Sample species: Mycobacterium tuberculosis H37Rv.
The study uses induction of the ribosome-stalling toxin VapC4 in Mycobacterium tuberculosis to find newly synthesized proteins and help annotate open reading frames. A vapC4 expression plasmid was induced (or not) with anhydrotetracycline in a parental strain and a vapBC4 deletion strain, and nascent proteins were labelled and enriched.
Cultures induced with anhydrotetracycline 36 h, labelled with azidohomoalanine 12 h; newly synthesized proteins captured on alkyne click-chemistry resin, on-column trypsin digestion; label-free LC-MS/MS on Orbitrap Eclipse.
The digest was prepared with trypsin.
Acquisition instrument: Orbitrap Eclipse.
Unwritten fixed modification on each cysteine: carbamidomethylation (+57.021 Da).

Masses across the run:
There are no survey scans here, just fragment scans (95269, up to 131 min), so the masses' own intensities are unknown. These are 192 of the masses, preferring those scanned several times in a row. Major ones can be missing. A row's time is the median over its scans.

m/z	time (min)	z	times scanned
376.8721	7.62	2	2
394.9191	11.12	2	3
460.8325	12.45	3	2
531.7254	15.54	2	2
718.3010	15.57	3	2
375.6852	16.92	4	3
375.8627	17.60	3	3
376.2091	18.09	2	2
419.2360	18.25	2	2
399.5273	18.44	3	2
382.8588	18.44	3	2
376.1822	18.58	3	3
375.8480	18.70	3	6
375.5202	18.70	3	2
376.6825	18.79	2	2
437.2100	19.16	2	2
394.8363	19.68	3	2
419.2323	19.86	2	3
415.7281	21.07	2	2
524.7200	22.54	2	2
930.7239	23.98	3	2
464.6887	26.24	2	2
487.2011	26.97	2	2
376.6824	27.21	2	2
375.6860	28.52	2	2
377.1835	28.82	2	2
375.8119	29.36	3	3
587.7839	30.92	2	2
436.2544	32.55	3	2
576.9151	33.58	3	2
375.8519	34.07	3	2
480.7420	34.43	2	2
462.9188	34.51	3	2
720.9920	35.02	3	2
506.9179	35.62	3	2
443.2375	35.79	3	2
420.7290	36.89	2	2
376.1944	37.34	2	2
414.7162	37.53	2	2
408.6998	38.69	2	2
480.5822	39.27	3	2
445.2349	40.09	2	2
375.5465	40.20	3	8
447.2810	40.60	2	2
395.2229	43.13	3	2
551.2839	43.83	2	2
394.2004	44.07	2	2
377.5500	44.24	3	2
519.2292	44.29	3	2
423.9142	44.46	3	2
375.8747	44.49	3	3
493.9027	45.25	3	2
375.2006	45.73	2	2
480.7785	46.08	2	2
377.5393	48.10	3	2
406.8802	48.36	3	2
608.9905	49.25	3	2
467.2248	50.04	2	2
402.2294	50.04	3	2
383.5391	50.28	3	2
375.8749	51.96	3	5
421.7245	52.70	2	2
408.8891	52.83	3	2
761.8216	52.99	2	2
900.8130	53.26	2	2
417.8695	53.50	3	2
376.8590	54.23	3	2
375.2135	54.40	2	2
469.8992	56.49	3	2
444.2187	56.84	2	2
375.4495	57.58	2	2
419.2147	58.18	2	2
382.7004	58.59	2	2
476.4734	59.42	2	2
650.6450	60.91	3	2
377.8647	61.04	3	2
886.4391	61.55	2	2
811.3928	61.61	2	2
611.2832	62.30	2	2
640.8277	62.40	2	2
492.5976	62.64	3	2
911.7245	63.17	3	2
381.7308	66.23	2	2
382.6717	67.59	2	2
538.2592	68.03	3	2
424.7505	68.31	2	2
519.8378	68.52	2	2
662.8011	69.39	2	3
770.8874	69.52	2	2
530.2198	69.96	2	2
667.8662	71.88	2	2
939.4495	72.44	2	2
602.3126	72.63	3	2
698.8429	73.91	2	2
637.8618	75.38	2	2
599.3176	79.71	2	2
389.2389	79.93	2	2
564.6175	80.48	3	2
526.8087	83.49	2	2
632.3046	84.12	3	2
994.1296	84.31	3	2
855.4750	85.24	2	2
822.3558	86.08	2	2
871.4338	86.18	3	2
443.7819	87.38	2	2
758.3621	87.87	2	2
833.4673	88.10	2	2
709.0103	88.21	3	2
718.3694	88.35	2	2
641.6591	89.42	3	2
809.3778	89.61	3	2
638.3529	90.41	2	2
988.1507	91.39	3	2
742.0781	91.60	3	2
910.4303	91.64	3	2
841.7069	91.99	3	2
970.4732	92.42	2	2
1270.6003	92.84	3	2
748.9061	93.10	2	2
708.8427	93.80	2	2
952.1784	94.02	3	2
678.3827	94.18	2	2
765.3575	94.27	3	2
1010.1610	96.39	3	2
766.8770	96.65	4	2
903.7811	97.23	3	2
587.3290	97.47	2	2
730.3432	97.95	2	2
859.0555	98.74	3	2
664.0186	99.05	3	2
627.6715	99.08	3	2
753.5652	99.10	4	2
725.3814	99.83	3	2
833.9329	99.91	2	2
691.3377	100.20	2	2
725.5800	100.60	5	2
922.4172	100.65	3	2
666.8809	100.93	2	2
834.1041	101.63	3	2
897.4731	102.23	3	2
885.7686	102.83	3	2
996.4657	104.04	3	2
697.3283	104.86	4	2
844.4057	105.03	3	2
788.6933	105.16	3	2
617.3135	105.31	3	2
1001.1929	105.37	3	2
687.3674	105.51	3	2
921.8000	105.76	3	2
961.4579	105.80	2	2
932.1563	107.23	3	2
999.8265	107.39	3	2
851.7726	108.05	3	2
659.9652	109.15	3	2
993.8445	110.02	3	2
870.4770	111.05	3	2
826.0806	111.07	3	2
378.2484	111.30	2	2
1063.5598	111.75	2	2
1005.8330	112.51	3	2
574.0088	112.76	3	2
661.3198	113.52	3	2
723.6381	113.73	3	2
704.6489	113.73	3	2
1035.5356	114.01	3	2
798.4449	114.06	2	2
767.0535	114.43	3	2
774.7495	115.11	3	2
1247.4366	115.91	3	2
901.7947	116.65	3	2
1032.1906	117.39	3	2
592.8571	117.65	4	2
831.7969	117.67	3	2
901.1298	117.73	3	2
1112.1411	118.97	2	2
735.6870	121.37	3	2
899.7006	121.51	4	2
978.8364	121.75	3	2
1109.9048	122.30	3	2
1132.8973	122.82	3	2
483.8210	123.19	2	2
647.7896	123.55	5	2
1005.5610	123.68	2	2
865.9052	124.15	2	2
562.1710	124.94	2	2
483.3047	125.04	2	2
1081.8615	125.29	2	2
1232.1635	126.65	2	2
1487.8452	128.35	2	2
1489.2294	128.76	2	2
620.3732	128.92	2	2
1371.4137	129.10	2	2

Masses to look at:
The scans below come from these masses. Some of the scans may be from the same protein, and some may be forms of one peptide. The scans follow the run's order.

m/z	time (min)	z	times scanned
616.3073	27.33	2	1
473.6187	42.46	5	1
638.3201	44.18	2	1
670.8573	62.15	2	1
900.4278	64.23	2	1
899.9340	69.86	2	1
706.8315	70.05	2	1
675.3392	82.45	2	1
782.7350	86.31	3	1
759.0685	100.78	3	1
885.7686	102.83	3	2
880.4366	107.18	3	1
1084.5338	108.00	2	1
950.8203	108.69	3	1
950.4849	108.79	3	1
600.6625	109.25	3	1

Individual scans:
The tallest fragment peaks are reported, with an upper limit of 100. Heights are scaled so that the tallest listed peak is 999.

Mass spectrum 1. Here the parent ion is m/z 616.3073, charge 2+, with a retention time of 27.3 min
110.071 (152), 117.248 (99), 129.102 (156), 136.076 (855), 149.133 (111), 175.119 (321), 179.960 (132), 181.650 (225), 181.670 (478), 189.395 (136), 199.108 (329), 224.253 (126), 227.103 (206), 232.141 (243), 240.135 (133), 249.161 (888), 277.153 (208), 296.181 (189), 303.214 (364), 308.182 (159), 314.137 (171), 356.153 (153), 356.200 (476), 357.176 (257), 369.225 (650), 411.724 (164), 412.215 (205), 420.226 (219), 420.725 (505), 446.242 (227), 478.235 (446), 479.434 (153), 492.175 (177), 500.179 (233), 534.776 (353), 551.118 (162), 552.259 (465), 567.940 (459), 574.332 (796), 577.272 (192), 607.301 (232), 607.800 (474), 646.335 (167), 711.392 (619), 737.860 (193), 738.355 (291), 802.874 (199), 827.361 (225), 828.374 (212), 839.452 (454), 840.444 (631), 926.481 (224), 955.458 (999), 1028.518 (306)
Sequences that fit:
1. YLDEHGVDRK, almost certain, 99%
Protein: Aconitate hydratase A (acn, O53166)
Explained peaks: {"immonium H": 110.071, "y1-18": 129.102, "immonium Y": 136.076, "a2": 249.161, "b2": 277.153, "y2": 303.214, "y6(2+)": 356.200, "y7(2+)": 420.725, "y8(2+)": 478.235, "y9(2+)": 534.776, "y5": 574.332, "prec-18(2+)": 607.301, "prec-17(2+)": 607.800, "y6": 711.392, "y7": 840.444, "y8": 955.458}

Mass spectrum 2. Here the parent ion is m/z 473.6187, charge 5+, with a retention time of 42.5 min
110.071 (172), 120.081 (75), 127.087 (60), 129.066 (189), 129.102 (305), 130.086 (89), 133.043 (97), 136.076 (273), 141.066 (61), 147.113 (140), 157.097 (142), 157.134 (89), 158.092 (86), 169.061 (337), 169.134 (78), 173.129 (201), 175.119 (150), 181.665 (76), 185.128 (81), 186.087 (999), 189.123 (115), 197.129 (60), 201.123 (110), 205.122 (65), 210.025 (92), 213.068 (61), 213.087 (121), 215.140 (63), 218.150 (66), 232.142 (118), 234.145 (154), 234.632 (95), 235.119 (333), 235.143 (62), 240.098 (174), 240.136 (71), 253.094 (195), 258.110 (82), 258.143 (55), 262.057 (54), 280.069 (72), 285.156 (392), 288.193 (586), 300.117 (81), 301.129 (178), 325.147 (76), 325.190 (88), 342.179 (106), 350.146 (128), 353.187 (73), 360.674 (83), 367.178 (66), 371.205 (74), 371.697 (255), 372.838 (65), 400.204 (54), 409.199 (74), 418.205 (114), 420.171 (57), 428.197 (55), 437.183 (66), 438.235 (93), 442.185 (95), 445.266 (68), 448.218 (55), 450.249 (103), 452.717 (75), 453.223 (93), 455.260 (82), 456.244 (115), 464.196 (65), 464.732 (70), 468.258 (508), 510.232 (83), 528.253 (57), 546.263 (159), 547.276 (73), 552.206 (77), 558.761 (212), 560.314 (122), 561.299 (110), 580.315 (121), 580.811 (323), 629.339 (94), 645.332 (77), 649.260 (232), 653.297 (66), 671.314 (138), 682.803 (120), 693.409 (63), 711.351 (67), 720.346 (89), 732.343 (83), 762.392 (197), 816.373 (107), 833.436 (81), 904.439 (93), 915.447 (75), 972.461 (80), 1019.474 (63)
Sequences that fit:
1. EQIYHYVGNGSPDSPHDPHSK, almost certain, 99%
Protein: Aconitate hydratase A (acn, O53166)
Explained peaks: {"immonium H": 110.071, "y1-18": 129.102, "y1-17": 130.086, "immonium Y": 136.076, "y1": 147.113, "y2": 234.145, "y4(2+)": 234.632, "b2-18": 240.098, "b2": 258.110, "internal SPD": 300.117, "internal PHD": 350.146, "b3-18": 353.187, "y6(2+)": 360.674, "y3": 371.205, "y10(3+)": 372.838, "y7-18(2+)": 400.204, "y7(2+)": 409.199, "y4-18": 450.249, "y8(2+)": 452.717, "internal YHY": 464.196, "y4": 468.258, "y9(2+)": 510.232, "y10(2+)": 558.761, "internal PDSPHD": 649.260, "b5-18": 653.297, "b5": 671.314, "y6": 720.346, "b6-18": 816.373, "y8": 904.439, "b7-18": 915.447, "b8-18": 972.461}

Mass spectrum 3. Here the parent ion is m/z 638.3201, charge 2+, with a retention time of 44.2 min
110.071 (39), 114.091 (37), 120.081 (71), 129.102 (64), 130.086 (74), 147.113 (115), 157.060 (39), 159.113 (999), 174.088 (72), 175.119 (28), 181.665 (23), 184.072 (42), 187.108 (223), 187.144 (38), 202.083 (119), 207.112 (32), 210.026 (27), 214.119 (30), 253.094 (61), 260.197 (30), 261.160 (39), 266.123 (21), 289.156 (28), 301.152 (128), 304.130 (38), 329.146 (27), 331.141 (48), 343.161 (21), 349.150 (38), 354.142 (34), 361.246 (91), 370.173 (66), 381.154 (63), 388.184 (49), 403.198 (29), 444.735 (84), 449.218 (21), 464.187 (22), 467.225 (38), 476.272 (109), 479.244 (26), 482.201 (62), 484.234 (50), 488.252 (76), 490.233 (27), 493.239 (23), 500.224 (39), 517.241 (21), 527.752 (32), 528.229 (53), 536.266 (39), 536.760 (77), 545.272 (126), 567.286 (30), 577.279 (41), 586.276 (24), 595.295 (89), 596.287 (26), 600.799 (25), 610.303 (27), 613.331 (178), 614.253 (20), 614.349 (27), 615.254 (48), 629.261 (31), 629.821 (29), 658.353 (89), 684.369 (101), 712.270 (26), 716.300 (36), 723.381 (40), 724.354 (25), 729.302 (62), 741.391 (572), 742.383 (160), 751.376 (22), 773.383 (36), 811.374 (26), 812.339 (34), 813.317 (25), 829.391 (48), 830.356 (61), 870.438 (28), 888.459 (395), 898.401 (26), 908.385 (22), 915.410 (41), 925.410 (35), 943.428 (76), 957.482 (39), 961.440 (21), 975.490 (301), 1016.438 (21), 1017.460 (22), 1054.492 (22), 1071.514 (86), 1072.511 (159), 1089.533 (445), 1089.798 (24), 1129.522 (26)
Sequences that fit:
1. SVNSFGAHDTLK, almost certain, 99%
Protein: Aconitate hydratase A (acn, O53166)
Explained peaks: {"immonium H": 110.071, "immonium F": 120.081, "y1-18": 129.102, "y1-17": 130.086, "y1": 147.113, "a2": 159.113, "internal NS-28": 174.088, "internal NS-18": 184.072, "b2": 187.108, "internal NS": 202.083, "internal VN": 214.119, "internal HD": 253.094, "y2": 260.197, "internal GAH": 266.123, "b3": 301.152, "internal NSF-18": 331.141, "internal NSF": 349.150, "internal HDT": 354.142, "y3": 361.246, "b4-18": 370.173, "internal GAHD": 381.154, "b4": 388.184, "y8(2+)": 444.735, "internal HDTL": 467.225, "y4": 476.272, "y9-18(2+)": 479.244, "y9(2+)": 488.252, "b5-18": 517.241, "y10-18(2+)": 536.266, "y10-17(2+)": 536.760, "y10(2+)": 545.272, "y5": 613.331, "y6": 684.369, "y7-18": 723.381, "y7": 741.391, "y8-18": 870.438, "y8": 888.459, "y9-18": 957.482, "y9": 975.490, "b10": 1016.438, "y10-18": 1071.514, "y10-17": 1072.511, "y10": 1089.533, "b11": 1129.522}

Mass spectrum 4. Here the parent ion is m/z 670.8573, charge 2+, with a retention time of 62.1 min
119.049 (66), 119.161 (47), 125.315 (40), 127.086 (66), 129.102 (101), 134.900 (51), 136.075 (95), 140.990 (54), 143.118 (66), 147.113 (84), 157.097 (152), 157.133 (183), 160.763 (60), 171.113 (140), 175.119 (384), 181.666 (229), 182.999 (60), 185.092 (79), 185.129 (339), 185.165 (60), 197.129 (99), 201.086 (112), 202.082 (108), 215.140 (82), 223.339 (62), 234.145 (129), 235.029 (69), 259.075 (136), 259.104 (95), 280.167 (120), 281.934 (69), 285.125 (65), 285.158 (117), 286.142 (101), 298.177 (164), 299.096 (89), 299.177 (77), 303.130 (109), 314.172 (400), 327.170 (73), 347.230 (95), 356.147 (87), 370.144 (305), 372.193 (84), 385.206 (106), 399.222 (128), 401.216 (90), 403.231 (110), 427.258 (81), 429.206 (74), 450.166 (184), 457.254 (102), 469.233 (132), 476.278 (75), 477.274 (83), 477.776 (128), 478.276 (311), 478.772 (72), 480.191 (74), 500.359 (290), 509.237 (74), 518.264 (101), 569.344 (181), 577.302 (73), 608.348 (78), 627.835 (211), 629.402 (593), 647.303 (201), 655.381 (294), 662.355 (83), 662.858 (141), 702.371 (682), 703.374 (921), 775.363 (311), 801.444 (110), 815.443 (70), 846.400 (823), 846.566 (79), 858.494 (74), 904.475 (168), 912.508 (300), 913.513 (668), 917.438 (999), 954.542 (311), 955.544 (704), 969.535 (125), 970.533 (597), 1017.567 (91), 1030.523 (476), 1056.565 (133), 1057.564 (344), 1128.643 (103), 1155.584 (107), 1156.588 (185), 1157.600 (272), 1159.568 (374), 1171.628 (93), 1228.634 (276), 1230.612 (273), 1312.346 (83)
Sequences that fit:
1. IGNSGPLPEEISK, highly likely, 90%
Protein: Aconitate hydratase A (acn, O53166)
Explained peaks: {"y1-18": 129.102, "a2": 143.118, "y1": 147.113, "b2": 171.113, "y2": 234.145, "b3": 285.158, "y3": 347.230, "b4": 372.193, "y7-18(2+)": 399.222, "a5": 401.216, "b5": 429.206, "y4": 476.278, "b6-17": 509.237, "prec-17(2+)": 662.355, "y6": 702.371, "y7": 815.443, "y8": 912.508, "y9": 969.535, "y10": 1056.565}

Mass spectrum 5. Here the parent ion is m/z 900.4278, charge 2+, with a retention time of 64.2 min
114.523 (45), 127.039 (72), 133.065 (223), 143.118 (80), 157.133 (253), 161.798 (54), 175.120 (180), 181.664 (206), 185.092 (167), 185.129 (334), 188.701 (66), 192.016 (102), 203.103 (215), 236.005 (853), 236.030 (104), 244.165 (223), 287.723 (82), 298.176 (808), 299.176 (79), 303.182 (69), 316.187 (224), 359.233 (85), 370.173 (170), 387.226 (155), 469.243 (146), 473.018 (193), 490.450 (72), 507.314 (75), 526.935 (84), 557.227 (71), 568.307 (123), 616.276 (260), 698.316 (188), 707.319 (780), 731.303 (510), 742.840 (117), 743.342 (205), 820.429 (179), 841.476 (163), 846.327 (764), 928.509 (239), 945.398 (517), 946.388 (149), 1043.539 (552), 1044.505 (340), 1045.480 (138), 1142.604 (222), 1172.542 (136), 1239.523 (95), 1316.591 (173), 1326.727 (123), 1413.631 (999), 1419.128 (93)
Sequences that fit:
1. TTIAPGSQVVN[+0.9840]DYYDR, almost certain, 99%
Protein: Aconitate hydratase A (acn, O53166)
Explained peaks: {"internal IA-28": 157.133, "y1": 175.120, "b2-18": 185.092, "internal IA": 185.129, "b2": 203.103, "b3-18": 298.176, "b3": 316.187, "a4": 359.233, "internal PGSQ": 370.173, "b4": 387.226, "internal PGSQV": 469.243, "internal PGSQVV": 568.307, "y4": 616.276, "y12-18(2+)": 698.316, "y12(2+)": 707.319, "y5": 731.303, "y13(2+)": 742.840, "y13(2+) iso1": 743.342, "y6": 846.327, "y7": 945.398, "y9": 1172.542, "y11": 1316.591, "y12": 1413.631}

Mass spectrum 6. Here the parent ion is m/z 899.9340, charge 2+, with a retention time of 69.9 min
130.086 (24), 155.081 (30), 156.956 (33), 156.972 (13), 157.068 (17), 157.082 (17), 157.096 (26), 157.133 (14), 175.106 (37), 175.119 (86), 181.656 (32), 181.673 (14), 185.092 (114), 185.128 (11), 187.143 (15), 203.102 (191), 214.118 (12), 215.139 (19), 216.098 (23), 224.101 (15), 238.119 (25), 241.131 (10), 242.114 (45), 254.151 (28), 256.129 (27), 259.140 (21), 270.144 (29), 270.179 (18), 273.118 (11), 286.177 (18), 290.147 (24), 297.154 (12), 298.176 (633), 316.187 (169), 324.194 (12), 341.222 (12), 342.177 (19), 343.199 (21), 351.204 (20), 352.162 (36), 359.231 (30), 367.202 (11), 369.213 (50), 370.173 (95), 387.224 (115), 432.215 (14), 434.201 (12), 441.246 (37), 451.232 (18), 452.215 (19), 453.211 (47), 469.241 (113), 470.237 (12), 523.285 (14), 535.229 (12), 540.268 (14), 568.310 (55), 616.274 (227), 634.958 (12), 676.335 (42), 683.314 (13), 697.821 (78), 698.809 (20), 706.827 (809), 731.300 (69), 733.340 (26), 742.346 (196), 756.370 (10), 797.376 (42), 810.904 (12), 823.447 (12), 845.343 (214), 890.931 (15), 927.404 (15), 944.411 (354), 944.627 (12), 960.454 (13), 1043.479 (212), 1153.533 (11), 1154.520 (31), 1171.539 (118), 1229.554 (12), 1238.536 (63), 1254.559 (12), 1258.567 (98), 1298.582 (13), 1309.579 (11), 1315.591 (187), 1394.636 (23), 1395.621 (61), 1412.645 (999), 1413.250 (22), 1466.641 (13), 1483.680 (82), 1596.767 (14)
Relative to scan 5, the neutral mass is about 0.99 Da lighter. Recurring here: that scan's b2, b3, b4, y1, y4 and y5. Shifted by that mass: that scan's y6 to 845.343, y7 to 944.411, y9 to 1171.539, y11 to 1315.591, y12 to 1412.645.
Sequences that fit:
1. TTIAPGSQVVNDYYDR, almost certain, 99%
Protein: Aconitate hydratase A (acn, O53166)
Explained peaks: {"internal PG": 155.081, "internal IA-28": 157.133, "a2": 175.106, "y1": 175.119, "b2-18": 185.092, "internal IA": 185.128, "internal TI-28": 187.143, "b2": 203.102, "internal VN": 214.118, "internal TI": 215.139, "internal SQ": 216.098, "internal PGS-18": 224.101, "internal PGS": 242.114, "y2-17": 273.118, "internal TIA": 286.177, "y2": 290.147, "b3-18": 298.176, "b3": 316.187, "a4": 359.231, "b4-18": 369.213, "internal PGSQ": 370.173, "b4": 387.224, "internal QVVN": 441.246, "y3": 453.211, "internal PGSQV": 469.241, "b6-18": 523.285, "internal PGSQVV": 568.310, "y4": 616.274, "y12-18(2+)": 697.821, "y12(2+)": 706.827, "y5": 731.300, "y13-18(2+)": 733.340, "y13(2+)": 742.346, "y6": 845.343, "prec-18(2+)": 890.931, "y7": 944.411, "y8": 1043.479, "y9-18": 1153.533, "y9-17": 1154.520, "y9": 1171.539, "y10": 1258.567, "y11": 1315.591, "y12-18": 1394.636, "y12-17": 1395.621, "y12": 1412.645, "y13": 1483.680, "y14": 1596.767}

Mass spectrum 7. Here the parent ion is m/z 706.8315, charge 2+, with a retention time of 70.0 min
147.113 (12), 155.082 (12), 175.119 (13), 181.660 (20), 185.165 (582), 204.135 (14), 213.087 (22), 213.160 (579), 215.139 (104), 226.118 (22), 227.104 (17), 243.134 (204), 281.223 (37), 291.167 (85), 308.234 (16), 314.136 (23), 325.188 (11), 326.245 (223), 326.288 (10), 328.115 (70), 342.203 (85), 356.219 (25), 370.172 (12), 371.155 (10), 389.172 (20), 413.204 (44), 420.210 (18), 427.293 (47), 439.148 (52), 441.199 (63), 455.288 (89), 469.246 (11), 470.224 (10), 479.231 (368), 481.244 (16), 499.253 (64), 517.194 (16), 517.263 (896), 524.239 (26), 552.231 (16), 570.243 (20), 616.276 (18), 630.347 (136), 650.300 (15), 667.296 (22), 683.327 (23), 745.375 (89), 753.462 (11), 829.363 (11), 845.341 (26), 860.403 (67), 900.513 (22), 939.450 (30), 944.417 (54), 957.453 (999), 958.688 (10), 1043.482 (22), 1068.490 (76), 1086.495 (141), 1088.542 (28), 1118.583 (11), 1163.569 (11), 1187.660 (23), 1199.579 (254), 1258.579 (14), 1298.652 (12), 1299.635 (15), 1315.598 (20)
Sequences that fit:
1. PGSQVVNDYYDR, about even, 50%
Protein: Aconitate hydratase A (acn, O53166), if the peptide is right
Explained peaks: {"b2": 155.082, "y1": 175.119, "b4": 370.172, "b5": 469.246, "y4": 616.276, "y6": 845.341, "y7": 944.417, "y8": 1043.482, "y10": 1258.579, "y11": 1315.598}

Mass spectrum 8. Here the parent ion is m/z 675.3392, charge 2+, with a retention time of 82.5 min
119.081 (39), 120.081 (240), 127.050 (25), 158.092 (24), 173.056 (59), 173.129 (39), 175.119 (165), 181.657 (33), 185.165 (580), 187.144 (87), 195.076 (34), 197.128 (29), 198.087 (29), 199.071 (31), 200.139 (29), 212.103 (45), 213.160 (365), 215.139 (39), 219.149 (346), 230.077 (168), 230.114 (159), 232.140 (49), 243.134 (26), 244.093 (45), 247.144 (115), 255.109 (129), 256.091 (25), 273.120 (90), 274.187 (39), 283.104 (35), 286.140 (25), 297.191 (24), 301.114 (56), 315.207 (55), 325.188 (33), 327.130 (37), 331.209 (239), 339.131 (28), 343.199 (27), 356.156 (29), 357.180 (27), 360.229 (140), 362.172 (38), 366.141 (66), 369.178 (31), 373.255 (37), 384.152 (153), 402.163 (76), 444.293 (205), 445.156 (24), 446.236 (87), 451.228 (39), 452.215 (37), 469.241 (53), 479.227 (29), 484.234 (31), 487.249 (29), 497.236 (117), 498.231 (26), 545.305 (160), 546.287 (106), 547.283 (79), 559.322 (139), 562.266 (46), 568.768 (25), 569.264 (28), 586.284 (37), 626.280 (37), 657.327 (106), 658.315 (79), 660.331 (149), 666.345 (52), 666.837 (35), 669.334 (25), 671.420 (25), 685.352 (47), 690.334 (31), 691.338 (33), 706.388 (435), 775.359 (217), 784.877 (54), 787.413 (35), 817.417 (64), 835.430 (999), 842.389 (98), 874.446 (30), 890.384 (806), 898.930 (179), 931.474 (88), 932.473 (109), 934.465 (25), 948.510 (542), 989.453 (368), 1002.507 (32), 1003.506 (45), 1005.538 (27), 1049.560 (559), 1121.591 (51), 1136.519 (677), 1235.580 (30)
Sequences that fit:
1. GDGATIEFDAVVR, almost certain, 99%
Protein: Aconitate hydratase A (acn, O53166)
Explained peaks: {"immonium F": 120.081, "y1-17": 158.092, "b2": 173.056, "y1": 175.119, "internal GAT-18": 212.103, "b3": 230.077, "internal GAT": 230.114, "internal DGA": 244.093, "a4": 273.120, "y2": 274.187, "b4-18": 283.104, "internal DAV": 286.140, "b4": 301.114, "internal GATI": 343.199, "y3": 373.255, "b5-18": 384.152, "b5": 402.163, "y4": 444.293, "b6-18": 497.236, "y5": 559.322, "b7-18": 626.280, "y6": 706.388, "y7-18": 817.417, "y7": 835.430, "y8": 948.510, "y9": 1049.560}
Likely co-fragmented peptide: LVFVDDDVDVGR [z=2] - b2 213.160, y2 232.140, y3 331.209, b3 360.229, y4 446.236, y5 545.305, y6 660.331, y7 775.359, y8 890.384, y9 989.453, y10 1136.519

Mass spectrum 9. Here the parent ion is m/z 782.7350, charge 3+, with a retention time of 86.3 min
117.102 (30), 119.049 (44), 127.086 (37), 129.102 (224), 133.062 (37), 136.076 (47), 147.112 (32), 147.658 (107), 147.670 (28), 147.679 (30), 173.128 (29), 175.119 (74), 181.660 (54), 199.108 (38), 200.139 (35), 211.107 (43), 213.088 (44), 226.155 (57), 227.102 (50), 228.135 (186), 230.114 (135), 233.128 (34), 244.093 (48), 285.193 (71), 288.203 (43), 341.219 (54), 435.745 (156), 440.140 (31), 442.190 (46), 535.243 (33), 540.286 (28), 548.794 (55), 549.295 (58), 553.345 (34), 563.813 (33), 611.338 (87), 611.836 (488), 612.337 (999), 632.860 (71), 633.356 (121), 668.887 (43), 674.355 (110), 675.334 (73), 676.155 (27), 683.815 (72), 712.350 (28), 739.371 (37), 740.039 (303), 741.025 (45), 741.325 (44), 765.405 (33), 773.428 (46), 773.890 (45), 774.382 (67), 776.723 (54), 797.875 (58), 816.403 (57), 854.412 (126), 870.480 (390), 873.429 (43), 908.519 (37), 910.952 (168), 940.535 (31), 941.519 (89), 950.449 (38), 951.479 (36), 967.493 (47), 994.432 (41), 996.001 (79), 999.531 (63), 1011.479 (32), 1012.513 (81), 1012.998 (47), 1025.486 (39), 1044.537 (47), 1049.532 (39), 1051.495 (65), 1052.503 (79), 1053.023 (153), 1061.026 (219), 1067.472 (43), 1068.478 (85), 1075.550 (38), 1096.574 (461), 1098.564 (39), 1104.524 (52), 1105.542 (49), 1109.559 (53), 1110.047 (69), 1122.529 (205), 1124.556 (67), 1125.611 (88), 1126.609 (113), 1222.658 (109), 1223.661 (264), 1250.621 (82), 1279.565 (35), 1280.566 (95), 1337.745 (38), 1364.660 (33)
Sequences that fit:
1. KPPYFEGMTAKPEPVGNISGAR, almost certain, 99%
Protein: Aconitate hydratase A (acn, O53166)
Explained peaks: {"immonium Y": 136.076, "y1": 175.119, "b2": 226.155, "y9(2+)": 435.745, "y11-17(2+)": 540.286, "y11(2+)": 548.794, "y11(2+) iso1": 549.295, "y7": 674.355, "y19(3+)": 675.334, "y21(3+)": 740.039, "y8": 773.428, "prec-18(3+)": 776.723, "y9": 870.480, "b8": 950.449, "y10": 999.531, "y19(2+)": 1012.513, "b9": 1051.495, "y20-17(2+)": 1052.503, "y20(2+)": 1061.026, "y11": 1096.574, "b10-18": 1104.524, "y21(2+)": 1109.559, "b10": 1122.529, "b11": 1250.621}

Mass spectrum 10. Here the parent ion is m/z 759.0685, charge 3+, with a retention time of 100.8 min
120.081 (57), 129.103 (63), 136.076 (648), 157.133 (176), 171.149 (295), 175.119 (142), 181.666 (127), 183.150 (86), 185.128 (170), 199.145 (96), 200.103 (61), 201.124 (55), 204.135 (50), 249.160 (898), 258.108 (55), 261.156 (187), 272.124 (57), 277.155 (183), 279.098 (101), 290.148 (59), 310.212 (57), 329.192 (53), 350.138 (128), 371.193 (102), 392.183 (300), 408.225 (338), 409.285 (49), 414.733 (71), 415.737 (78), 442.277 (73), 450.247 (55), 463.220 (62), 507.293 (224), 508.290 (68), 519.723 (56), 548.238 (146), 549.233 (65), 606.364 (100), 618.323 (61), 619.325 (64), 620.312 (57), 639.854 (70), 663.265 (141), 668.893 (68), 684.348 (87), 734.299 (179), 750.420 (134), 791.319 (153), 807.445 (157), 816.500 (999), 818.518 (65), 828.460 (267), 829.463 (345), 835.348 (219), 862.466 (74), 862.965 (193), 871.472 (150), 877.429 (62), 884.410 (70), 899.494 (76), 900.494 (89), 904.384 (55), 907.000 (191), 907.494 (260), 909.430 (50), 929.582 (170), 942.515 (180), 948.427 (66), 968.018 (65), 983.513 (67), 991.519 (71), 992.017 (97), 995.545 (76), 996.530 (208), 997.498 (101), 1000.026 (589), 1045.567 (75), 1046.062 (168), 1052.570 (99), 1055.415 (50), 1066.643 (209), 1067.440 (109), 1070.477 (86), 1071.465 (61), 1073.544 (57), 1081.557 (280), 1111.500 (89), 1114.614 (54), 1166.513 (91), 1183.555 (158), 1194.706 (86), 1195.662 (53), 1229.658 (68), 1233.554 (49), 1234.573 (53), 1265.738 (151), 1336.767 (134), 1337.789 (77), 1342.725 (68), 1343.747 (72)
Sequences that fit:
1. IYDAAQNYAAQHIPLVVFGGK, almost certain, 99%
Protein: Aconitate hydratase A (acn, O53166)
Explained peaks: {"immonium F": 120.081, "y1-18": 129.103, "immonium Y": 136.076, "internal VV-28": 171.149, "internal VV": 199.145, "internal AQ": 200.103, "y2": 204.135, "a2": 249.160, "internal DAA": 258.108, "y3": 261.156, "b2": 277.155, "internal YD": 279.098, "internal PLV": 310.212, "internal YDA": 350.138, "b3": 392.183, "y4": 408.225, "internal PLVV": 409.285, "internal AQHI": 450.247, "b4": 463.220, "y5": 507.293, "y6": 606.364, "y13(2+)": 668.893, "y14(2+)": 750.420, "y15(2+)": 807.445, "y8": 816.500, "y16-17(2+)": 862.965, "y16(2+)": 871.472, "y17(2+)": 907.000, "y9": 929.582, "y18(2+)": 942.515, "y19-17(2+)": 991.519, "y19-17(2+) iso1": 992.017, "y19(2+)": 1000.026, "y10": 1066.643, "y20(2+)": 1081.557, "y11": 1194.706, "y12": 1265.738, "y13": 1336.767}

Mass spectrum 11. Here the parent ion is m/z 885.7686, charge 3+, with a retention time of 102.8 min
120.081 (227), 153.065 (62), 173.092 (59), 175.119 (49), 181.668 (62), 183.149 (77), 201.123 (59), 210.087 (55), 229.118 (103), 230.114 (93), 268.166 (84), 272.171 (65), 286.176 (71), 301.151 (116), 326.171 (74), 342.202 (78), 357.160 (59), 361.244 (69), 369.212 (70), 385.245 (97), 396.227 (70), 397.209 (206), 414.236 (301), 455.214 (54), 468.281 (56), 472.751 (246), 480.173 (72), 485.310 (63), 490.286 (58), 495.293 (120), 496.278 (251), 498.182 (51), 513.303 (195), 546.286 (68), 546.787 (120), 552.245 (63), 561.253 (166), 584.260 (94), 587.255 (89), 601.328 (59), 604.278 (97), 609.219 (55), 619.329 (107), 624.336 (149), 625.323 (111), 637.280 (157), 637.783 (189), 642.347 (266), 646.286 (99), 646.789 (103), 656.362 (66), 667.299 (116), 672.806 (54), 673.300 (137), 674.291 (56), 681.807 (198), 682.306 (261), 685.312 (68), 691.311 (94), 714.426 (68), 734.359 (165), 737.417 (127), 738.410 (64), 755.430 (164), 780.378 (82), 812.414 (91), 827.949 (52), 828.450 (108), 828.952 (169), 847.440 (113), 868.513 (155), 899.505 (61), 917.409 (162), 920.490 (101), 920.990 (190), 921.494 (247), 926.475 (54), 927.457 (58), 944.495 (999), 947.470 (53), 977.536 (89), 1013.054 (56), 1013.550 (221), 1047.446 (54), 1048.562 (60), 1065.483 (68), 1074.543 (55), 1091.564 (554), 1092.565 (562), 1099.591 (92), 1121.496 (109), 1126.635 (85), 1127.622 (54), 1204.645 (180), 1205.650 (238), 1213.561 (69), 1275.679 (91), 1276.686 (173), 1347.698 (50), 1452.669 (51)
Sequences that fit:
1. ATLGNM[+15.9949]SPEFGSTAAIFPIDEETIK, almost certain, 99%
Protein: Aconitate hydratase A (acn, O53166)
Explained peaks: {"immonium F": 120.081, "b2": 173.092, "b3-18": 268.166, "b3": 286.176, "internal PID": 326.171, "y3": 361.244, "internal PIDE": 455.214, "y8(2+)": 472.751, "y4": 490.286, "y9(2+)": 546.286, "internal PIDEE": 584.260, "b6-17": 587.255, "y5-18": 601.328, "b6": 604.278, "y5": 619.329, "b7-18": 673.300, "b7-17": 674.291, "b7": 691.311, "y6": 734.359, "y7": 847.440, "b9": 917.409, "y8-18": 926.475, "y8-17": 927.457, "y8": 944.495, "b10-17": 1047.446, "y9-17": 1074.543, "y9": 1091.564, "y9 iso1": 1092.565, "b11": 1121.496, "y10": 1204.645, "y10 iso1": 1205.650, "y11": 1275.679}

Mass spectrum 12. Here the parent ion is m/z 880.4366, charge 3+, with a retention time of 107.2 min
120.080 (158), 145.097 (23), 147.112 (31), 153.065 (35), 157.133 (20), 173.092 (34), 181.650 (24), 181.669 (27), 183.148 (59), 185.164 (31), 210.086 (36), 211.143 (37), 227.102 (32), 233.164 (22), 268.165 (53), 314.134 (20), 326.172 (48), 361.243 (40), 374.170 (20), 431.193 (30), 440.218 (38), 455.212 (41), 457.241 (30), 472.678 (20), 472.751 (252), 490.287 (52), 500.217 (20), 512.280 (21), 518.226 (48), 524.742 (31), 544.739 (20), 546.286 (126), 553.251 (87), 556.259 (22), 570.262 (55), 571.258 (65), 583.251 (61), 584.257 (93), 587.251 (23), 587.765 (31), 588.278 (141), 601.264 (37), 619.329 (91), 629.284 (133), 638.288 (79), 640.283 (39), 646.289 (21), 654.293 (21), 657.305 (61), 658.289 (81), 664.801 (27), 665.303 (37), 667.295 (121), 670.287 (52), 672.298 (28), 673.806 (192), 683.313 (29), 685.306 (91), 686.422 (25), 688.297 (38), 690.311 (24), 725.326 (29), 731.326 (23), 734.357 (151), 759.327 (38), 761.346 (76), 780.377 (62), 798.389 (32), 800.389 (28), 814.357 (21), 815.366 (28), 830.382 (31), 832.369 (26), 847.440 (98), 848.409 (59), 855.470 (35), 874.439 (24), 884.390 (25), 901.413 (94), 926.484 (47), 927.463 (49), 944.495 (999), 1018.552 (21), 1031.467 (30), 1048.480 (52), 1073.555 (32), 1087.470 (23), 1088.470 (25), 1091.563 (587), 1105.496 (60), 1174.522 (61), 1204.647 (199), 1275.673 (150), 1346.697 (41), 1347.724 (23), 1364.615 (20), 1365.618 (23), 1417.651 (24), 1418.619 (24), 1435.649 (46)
Against scan 11, this peptide measures about 16.00 Da lighter. Recurring here: scan 11's y6, y7, y8, y8(2+), y9, y9(2+), y10 and y11. Shifted by that mass: scan 11's b6 to 588.278, b9 to 901.413, b11 to 1105.496.
Sequences that fit:
1. ATLGNMSPEFGSTAAIFPIDEETIK, almost certain, 99%
Protein: Aconitate hydratase A (acn, O53166)
Explained peaks: {"immonium F": 120.080, "a2": 145.097, "y1": 147.112, "b2": 173.092, "internal PI-28": 183.148, "internal PI": 211.143, "internal PE": 227.102, "b3-18": 268.165, "internal SPE": 314.134, "internal PID": 326.172, "y3": 361.243, "internal PEF": 374.170, "internal PEFG": 431.193, "b5-17": 440.218, "internal PIDE": 455.212, "b5": 457.241, "y8(2+)": 472.751, "y4": 490.287, "internal PEFGS": 518.226, "y9(2+)": 546.286, "b6-17": 571.258, "internal PIDEE": 584.257, "b6": 588.278, "y5": 619.329, "b7-18": 657.305, "b7-17": 658.289, "internal PIDEET": 685.306, "y6": 734.357, "y7": 847.440, "prec-18(3+)": 874.439, "b9-17": 884.390, "b9": 901.413, "y8-18": 926.484, "y8-17": 927.463, "y8": 944.495, "b10": 1048.480, "y9-18": 1073.555, "b11-17": 1088.470, "y9": 1091.563, "b11": 1105.496, "b12-18": 1174.522, "y10": 1204.647, "y11": 1275.673, "b14": 1364.615, "b14 iso1": 1365.618, "b15-18": 1417.651, "b15-17": 1418.619, "b15": 1435.649}

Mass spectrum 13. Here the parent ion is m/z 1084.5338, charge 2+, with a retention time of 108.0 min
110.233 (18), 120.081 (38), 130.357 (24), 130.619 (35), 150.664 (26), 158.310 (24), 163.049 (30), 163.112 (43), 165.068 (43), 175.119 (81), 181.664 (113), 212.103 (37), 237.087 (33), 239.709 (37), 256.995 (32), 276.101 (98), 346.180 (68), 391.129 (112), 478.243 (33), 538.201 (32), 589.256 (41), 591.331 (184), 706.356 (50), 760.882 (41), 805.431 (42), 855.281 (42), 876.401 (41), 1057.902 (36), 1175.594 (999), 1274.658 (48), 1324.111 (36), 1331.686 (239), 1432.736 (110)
Sequences that fit:
1. VVM[+15.9949]QDFTGVPCIVDLATMR, almost certain, 99%
Protein: Aconitate hydratase A (acn, O53166)
Explained peaks: {"immonium F": 120.081, "y1": 175.119, "internal M[+15.9949]Q": 276.101, "b3": 346.180, "internal M[+15.9949]QD": 391.129, "y4": 478.243, "internal M[+15.9949]QDF": 538.201, "b5": 589.256, "y5": 591.331, "y6": 706.356, "y7": 805.431, "b8-18": 876.401, "y10": 1175.594, "y11": 1274.658, "y12": 1331.686, "y13": 1432.736}

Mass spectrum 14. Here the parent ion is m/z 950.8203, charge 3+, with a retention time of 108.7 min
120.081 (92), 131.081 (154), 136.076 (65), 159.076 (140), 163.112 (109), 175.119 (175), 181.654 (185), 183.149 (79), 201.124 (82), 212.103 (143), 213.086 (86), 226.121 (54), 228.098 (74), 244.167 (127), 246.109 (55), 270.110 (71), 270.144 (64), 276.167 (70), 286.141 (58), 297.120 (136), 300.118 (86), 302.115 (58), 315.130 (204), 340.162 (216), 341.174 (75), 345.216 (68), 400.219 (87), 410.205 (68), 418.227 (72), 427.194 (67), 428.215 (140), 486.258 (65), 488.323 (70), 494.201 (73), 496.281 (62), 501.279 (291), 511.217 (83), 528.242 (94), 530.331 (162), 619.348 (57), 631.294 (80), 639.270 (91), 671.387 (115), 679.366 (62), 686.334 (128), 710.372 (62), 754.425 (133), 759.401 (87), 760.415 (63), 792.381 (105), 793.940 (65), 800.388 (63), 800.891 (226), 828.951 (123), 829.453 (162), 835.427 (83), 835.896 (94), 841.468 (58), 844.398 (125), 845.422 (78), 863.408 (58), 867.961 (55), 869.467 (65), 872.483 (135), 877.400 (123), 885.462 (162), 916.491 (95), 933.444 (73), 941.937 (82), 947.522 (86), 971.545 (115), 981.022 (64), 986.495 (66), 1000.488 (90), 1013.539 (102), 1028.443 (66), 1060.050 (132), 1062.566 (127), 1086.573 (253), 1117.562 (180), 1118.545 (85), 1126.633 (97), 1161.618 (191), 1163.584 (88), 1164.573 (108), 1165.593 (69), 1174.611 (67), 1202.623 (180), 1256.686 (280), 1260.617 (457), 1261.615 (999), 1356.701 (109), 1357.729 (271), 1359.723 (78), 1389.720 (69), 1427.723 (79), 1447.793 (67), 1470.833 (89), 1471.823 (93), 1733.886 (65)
Sequences that fit:
1. SASSLGLDGTEVFDITGIDVLNDGKTPK as its M+1 isotope, almost certain, 99%
Protein: Aconitate hydratase A (acn, O53166)
Explained peaks: {"immonium F": 120.081, "a2": 131.081, "b2": 159.076, "b3-18": 228.098, "y2": 244.167, "b3": 246.109, "internal GLD": 286.141, "b4-18": 315.130, "y3": 345.216, "b5-18": 428.215, "y5": 530.331, "y13(2+)": 679.366, "y7": 759.401, "y8": 872.483, "y17(2+)": 916.491, "y9": 971.545, "y18(2+)": 981.022, "y20(2+)": 1060.050, "y10": 1086.573, "y21(2+)": 1117.562, "y22-17(2+)": 1165.593, "y23(2+)": 1202.623, "y12": 1256.686, "y13": 1357.729, "y14": 1470.833}

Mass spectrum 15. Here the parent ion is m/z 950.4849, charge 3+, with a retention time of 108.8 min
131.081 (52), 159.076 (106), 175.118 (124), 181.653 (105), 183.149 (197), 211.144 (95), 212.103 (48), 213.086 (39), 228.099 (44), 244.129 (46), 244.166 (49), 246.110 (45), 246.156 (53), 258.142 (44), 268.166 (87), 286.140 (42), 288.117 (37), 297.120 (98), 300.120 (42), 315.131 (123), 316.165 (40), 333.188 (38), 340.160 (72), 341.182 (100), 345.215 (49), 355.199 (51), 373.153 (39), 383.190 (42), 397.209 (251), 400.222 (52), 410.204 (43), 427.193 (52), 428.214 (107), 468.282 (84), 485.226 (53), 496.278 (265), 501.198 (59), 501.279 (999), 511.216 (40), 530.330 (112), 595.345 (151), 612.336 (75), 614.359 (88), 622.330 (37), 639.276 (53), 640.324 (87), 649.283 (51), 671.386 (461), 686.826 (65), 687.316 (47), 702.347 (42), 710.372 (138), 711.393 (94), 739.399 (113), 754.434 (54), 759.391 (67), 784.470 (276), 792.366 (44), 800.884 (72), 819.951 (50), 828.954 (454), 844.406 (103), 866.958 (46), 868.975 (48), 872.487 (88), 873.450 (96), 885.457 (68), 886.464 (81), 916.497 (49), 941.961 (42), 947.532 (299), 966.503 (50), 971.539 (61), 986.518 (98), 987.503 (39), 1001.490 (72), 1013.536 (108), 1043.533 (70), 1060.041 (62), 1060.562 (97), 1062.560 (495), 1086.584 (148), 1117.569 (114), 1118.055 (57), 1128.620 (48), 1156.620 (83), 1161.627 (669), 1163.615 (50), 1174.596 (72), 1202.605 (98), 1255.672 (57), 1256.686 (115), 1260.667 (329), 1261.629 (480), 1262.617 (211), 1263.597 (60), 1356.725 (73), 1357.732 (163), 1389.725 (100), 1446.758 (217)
Sequences that fit:
1. SASSLGLDGTEVFDITGIDVLNDGKTPK, highly likely, 90%
Protein: Aconitate hydratase A (acn, O53166)
Explained peaks: {"a2": 131.081, "b2": 159.076, "b3-18": 228.099, "y2": 244.166, "b3": 246.110, "b4-18": 315.131, "y3": 345.215, "b5-18": 428.214, "y5": 530.330, "y7": 759.391, "y16(2+)": 866.958, "y8": 872.487, "y17(2+)": 916.497, "y9": 971.539, "y20(2+)": 1060.041, "y10": 1086.584, "y21(2+)": 1117.569, "y23(2+)": 1202.605, "y12": 1256.686, "y13": 1357.732}

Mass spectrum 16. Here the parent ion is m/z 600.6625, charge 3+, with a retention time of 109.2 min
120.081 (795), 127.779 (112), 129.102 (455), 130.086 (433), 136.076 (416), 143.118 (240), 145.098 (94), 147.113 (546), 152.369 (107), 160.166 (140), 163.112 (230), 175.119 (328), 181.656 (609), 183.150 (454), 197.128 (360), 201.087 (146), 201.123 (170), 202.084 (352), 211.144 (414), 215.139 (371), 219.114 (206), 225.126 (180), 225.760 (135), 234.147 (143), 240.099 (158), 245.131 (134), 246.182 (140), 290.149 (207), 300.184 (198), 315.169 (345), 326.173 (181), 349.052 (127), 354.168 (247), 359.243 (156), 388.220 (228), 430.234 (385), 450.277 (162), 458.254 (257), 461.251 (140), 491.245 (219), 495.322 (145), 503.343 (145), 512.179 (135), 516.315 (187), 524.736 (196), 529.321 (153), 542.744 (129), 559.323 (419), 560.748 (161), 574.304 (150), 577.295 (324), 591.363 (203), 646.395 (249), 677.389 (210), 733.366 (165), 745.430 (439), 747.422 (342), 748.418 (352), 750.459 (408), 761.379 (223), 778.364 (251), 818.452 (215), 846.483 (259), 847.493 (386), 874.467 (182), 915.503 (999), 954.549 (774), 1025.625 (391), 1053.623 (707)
Sequences that fit:
1. SNLIGMGVIPLQFPEGK, highly likely, 90%
Protein: Aconitate hydratase A (acn, O53166)
Explained peaks: {"immonium F": 120.081, "y1-18": 129.102, "y1-17": 130.086, "y1": 147.113, "b2": 202.084, "b3": 315.169, "y4": 430.234, "y8(2+)": 458.254, "y5": 577.295, "y7": 818.452, "y8": 915.503}
Likely co-fragmented peptide: YVELSDAYLSVAEALR [z=3] - y1 175.119, y3 359.243, y5 559.323, y7 745.430, b7 778.364

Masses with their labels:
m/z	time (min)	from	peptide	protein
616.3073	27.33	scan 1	YLDEHGVDRK	acn
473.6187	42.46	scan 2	EQIYHYVGNGSPDSPHDPHSK	acn
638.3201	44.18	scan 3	SVNSFGAHDTLK	acn
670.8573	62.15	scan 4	IGNSGPLPEEISK	acn
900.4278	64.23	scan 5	TTIAPGSQVVN[+0.9840]DYYDR	acn
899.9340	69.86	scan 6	TTIAPGSQVVNDYYDR	acn
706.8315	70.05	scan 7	PGSQVVNDYYDR (only a guess)	acn, if the peptide is right
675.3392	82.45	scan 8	GDGATIEFDAVVR	acn
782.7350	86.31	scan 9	KPPYFEGMTAKPEPVGNISGAR	acn
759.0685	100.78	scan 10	IYDAAQNYAAQHIPLVVFGGK	acn
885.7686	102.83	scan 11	ATLGNM[+15.9949]SPEFGSTAAIFPIDEETIK	acn
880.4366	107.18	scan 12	ATLGNMSPEFGSTAAIFPIDEETIK	acn
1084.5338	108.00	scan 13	VVM[+15.9949]QDFTGVPCIVDLATMR	acn
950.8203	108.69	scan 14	SASSLGLDGTEVFDITGIDVLNDGKTPK as its M+1 isotope	acn
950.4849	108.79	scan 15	SASSLGLDGTEVFDITGIDVLNDGKTPK	acn
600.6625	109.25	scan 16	SNLIGMGVIPLQFPEGK	acn

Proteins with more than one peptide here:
- Scans 1, 2, 3, 4, 5, 6, 8, 9, 10, 11, 12, 13, 14, 15 and 16: 12 peptides of Aconitate hydratase A (acn, O53166). These scans cover residues 5-16, 84-102, 295-319, 389-409, 511-526, 549-561, 687-708, 737-746, 797-817, 851-895 and 904-916 of its 943 residues. Scan 7 may belong here too.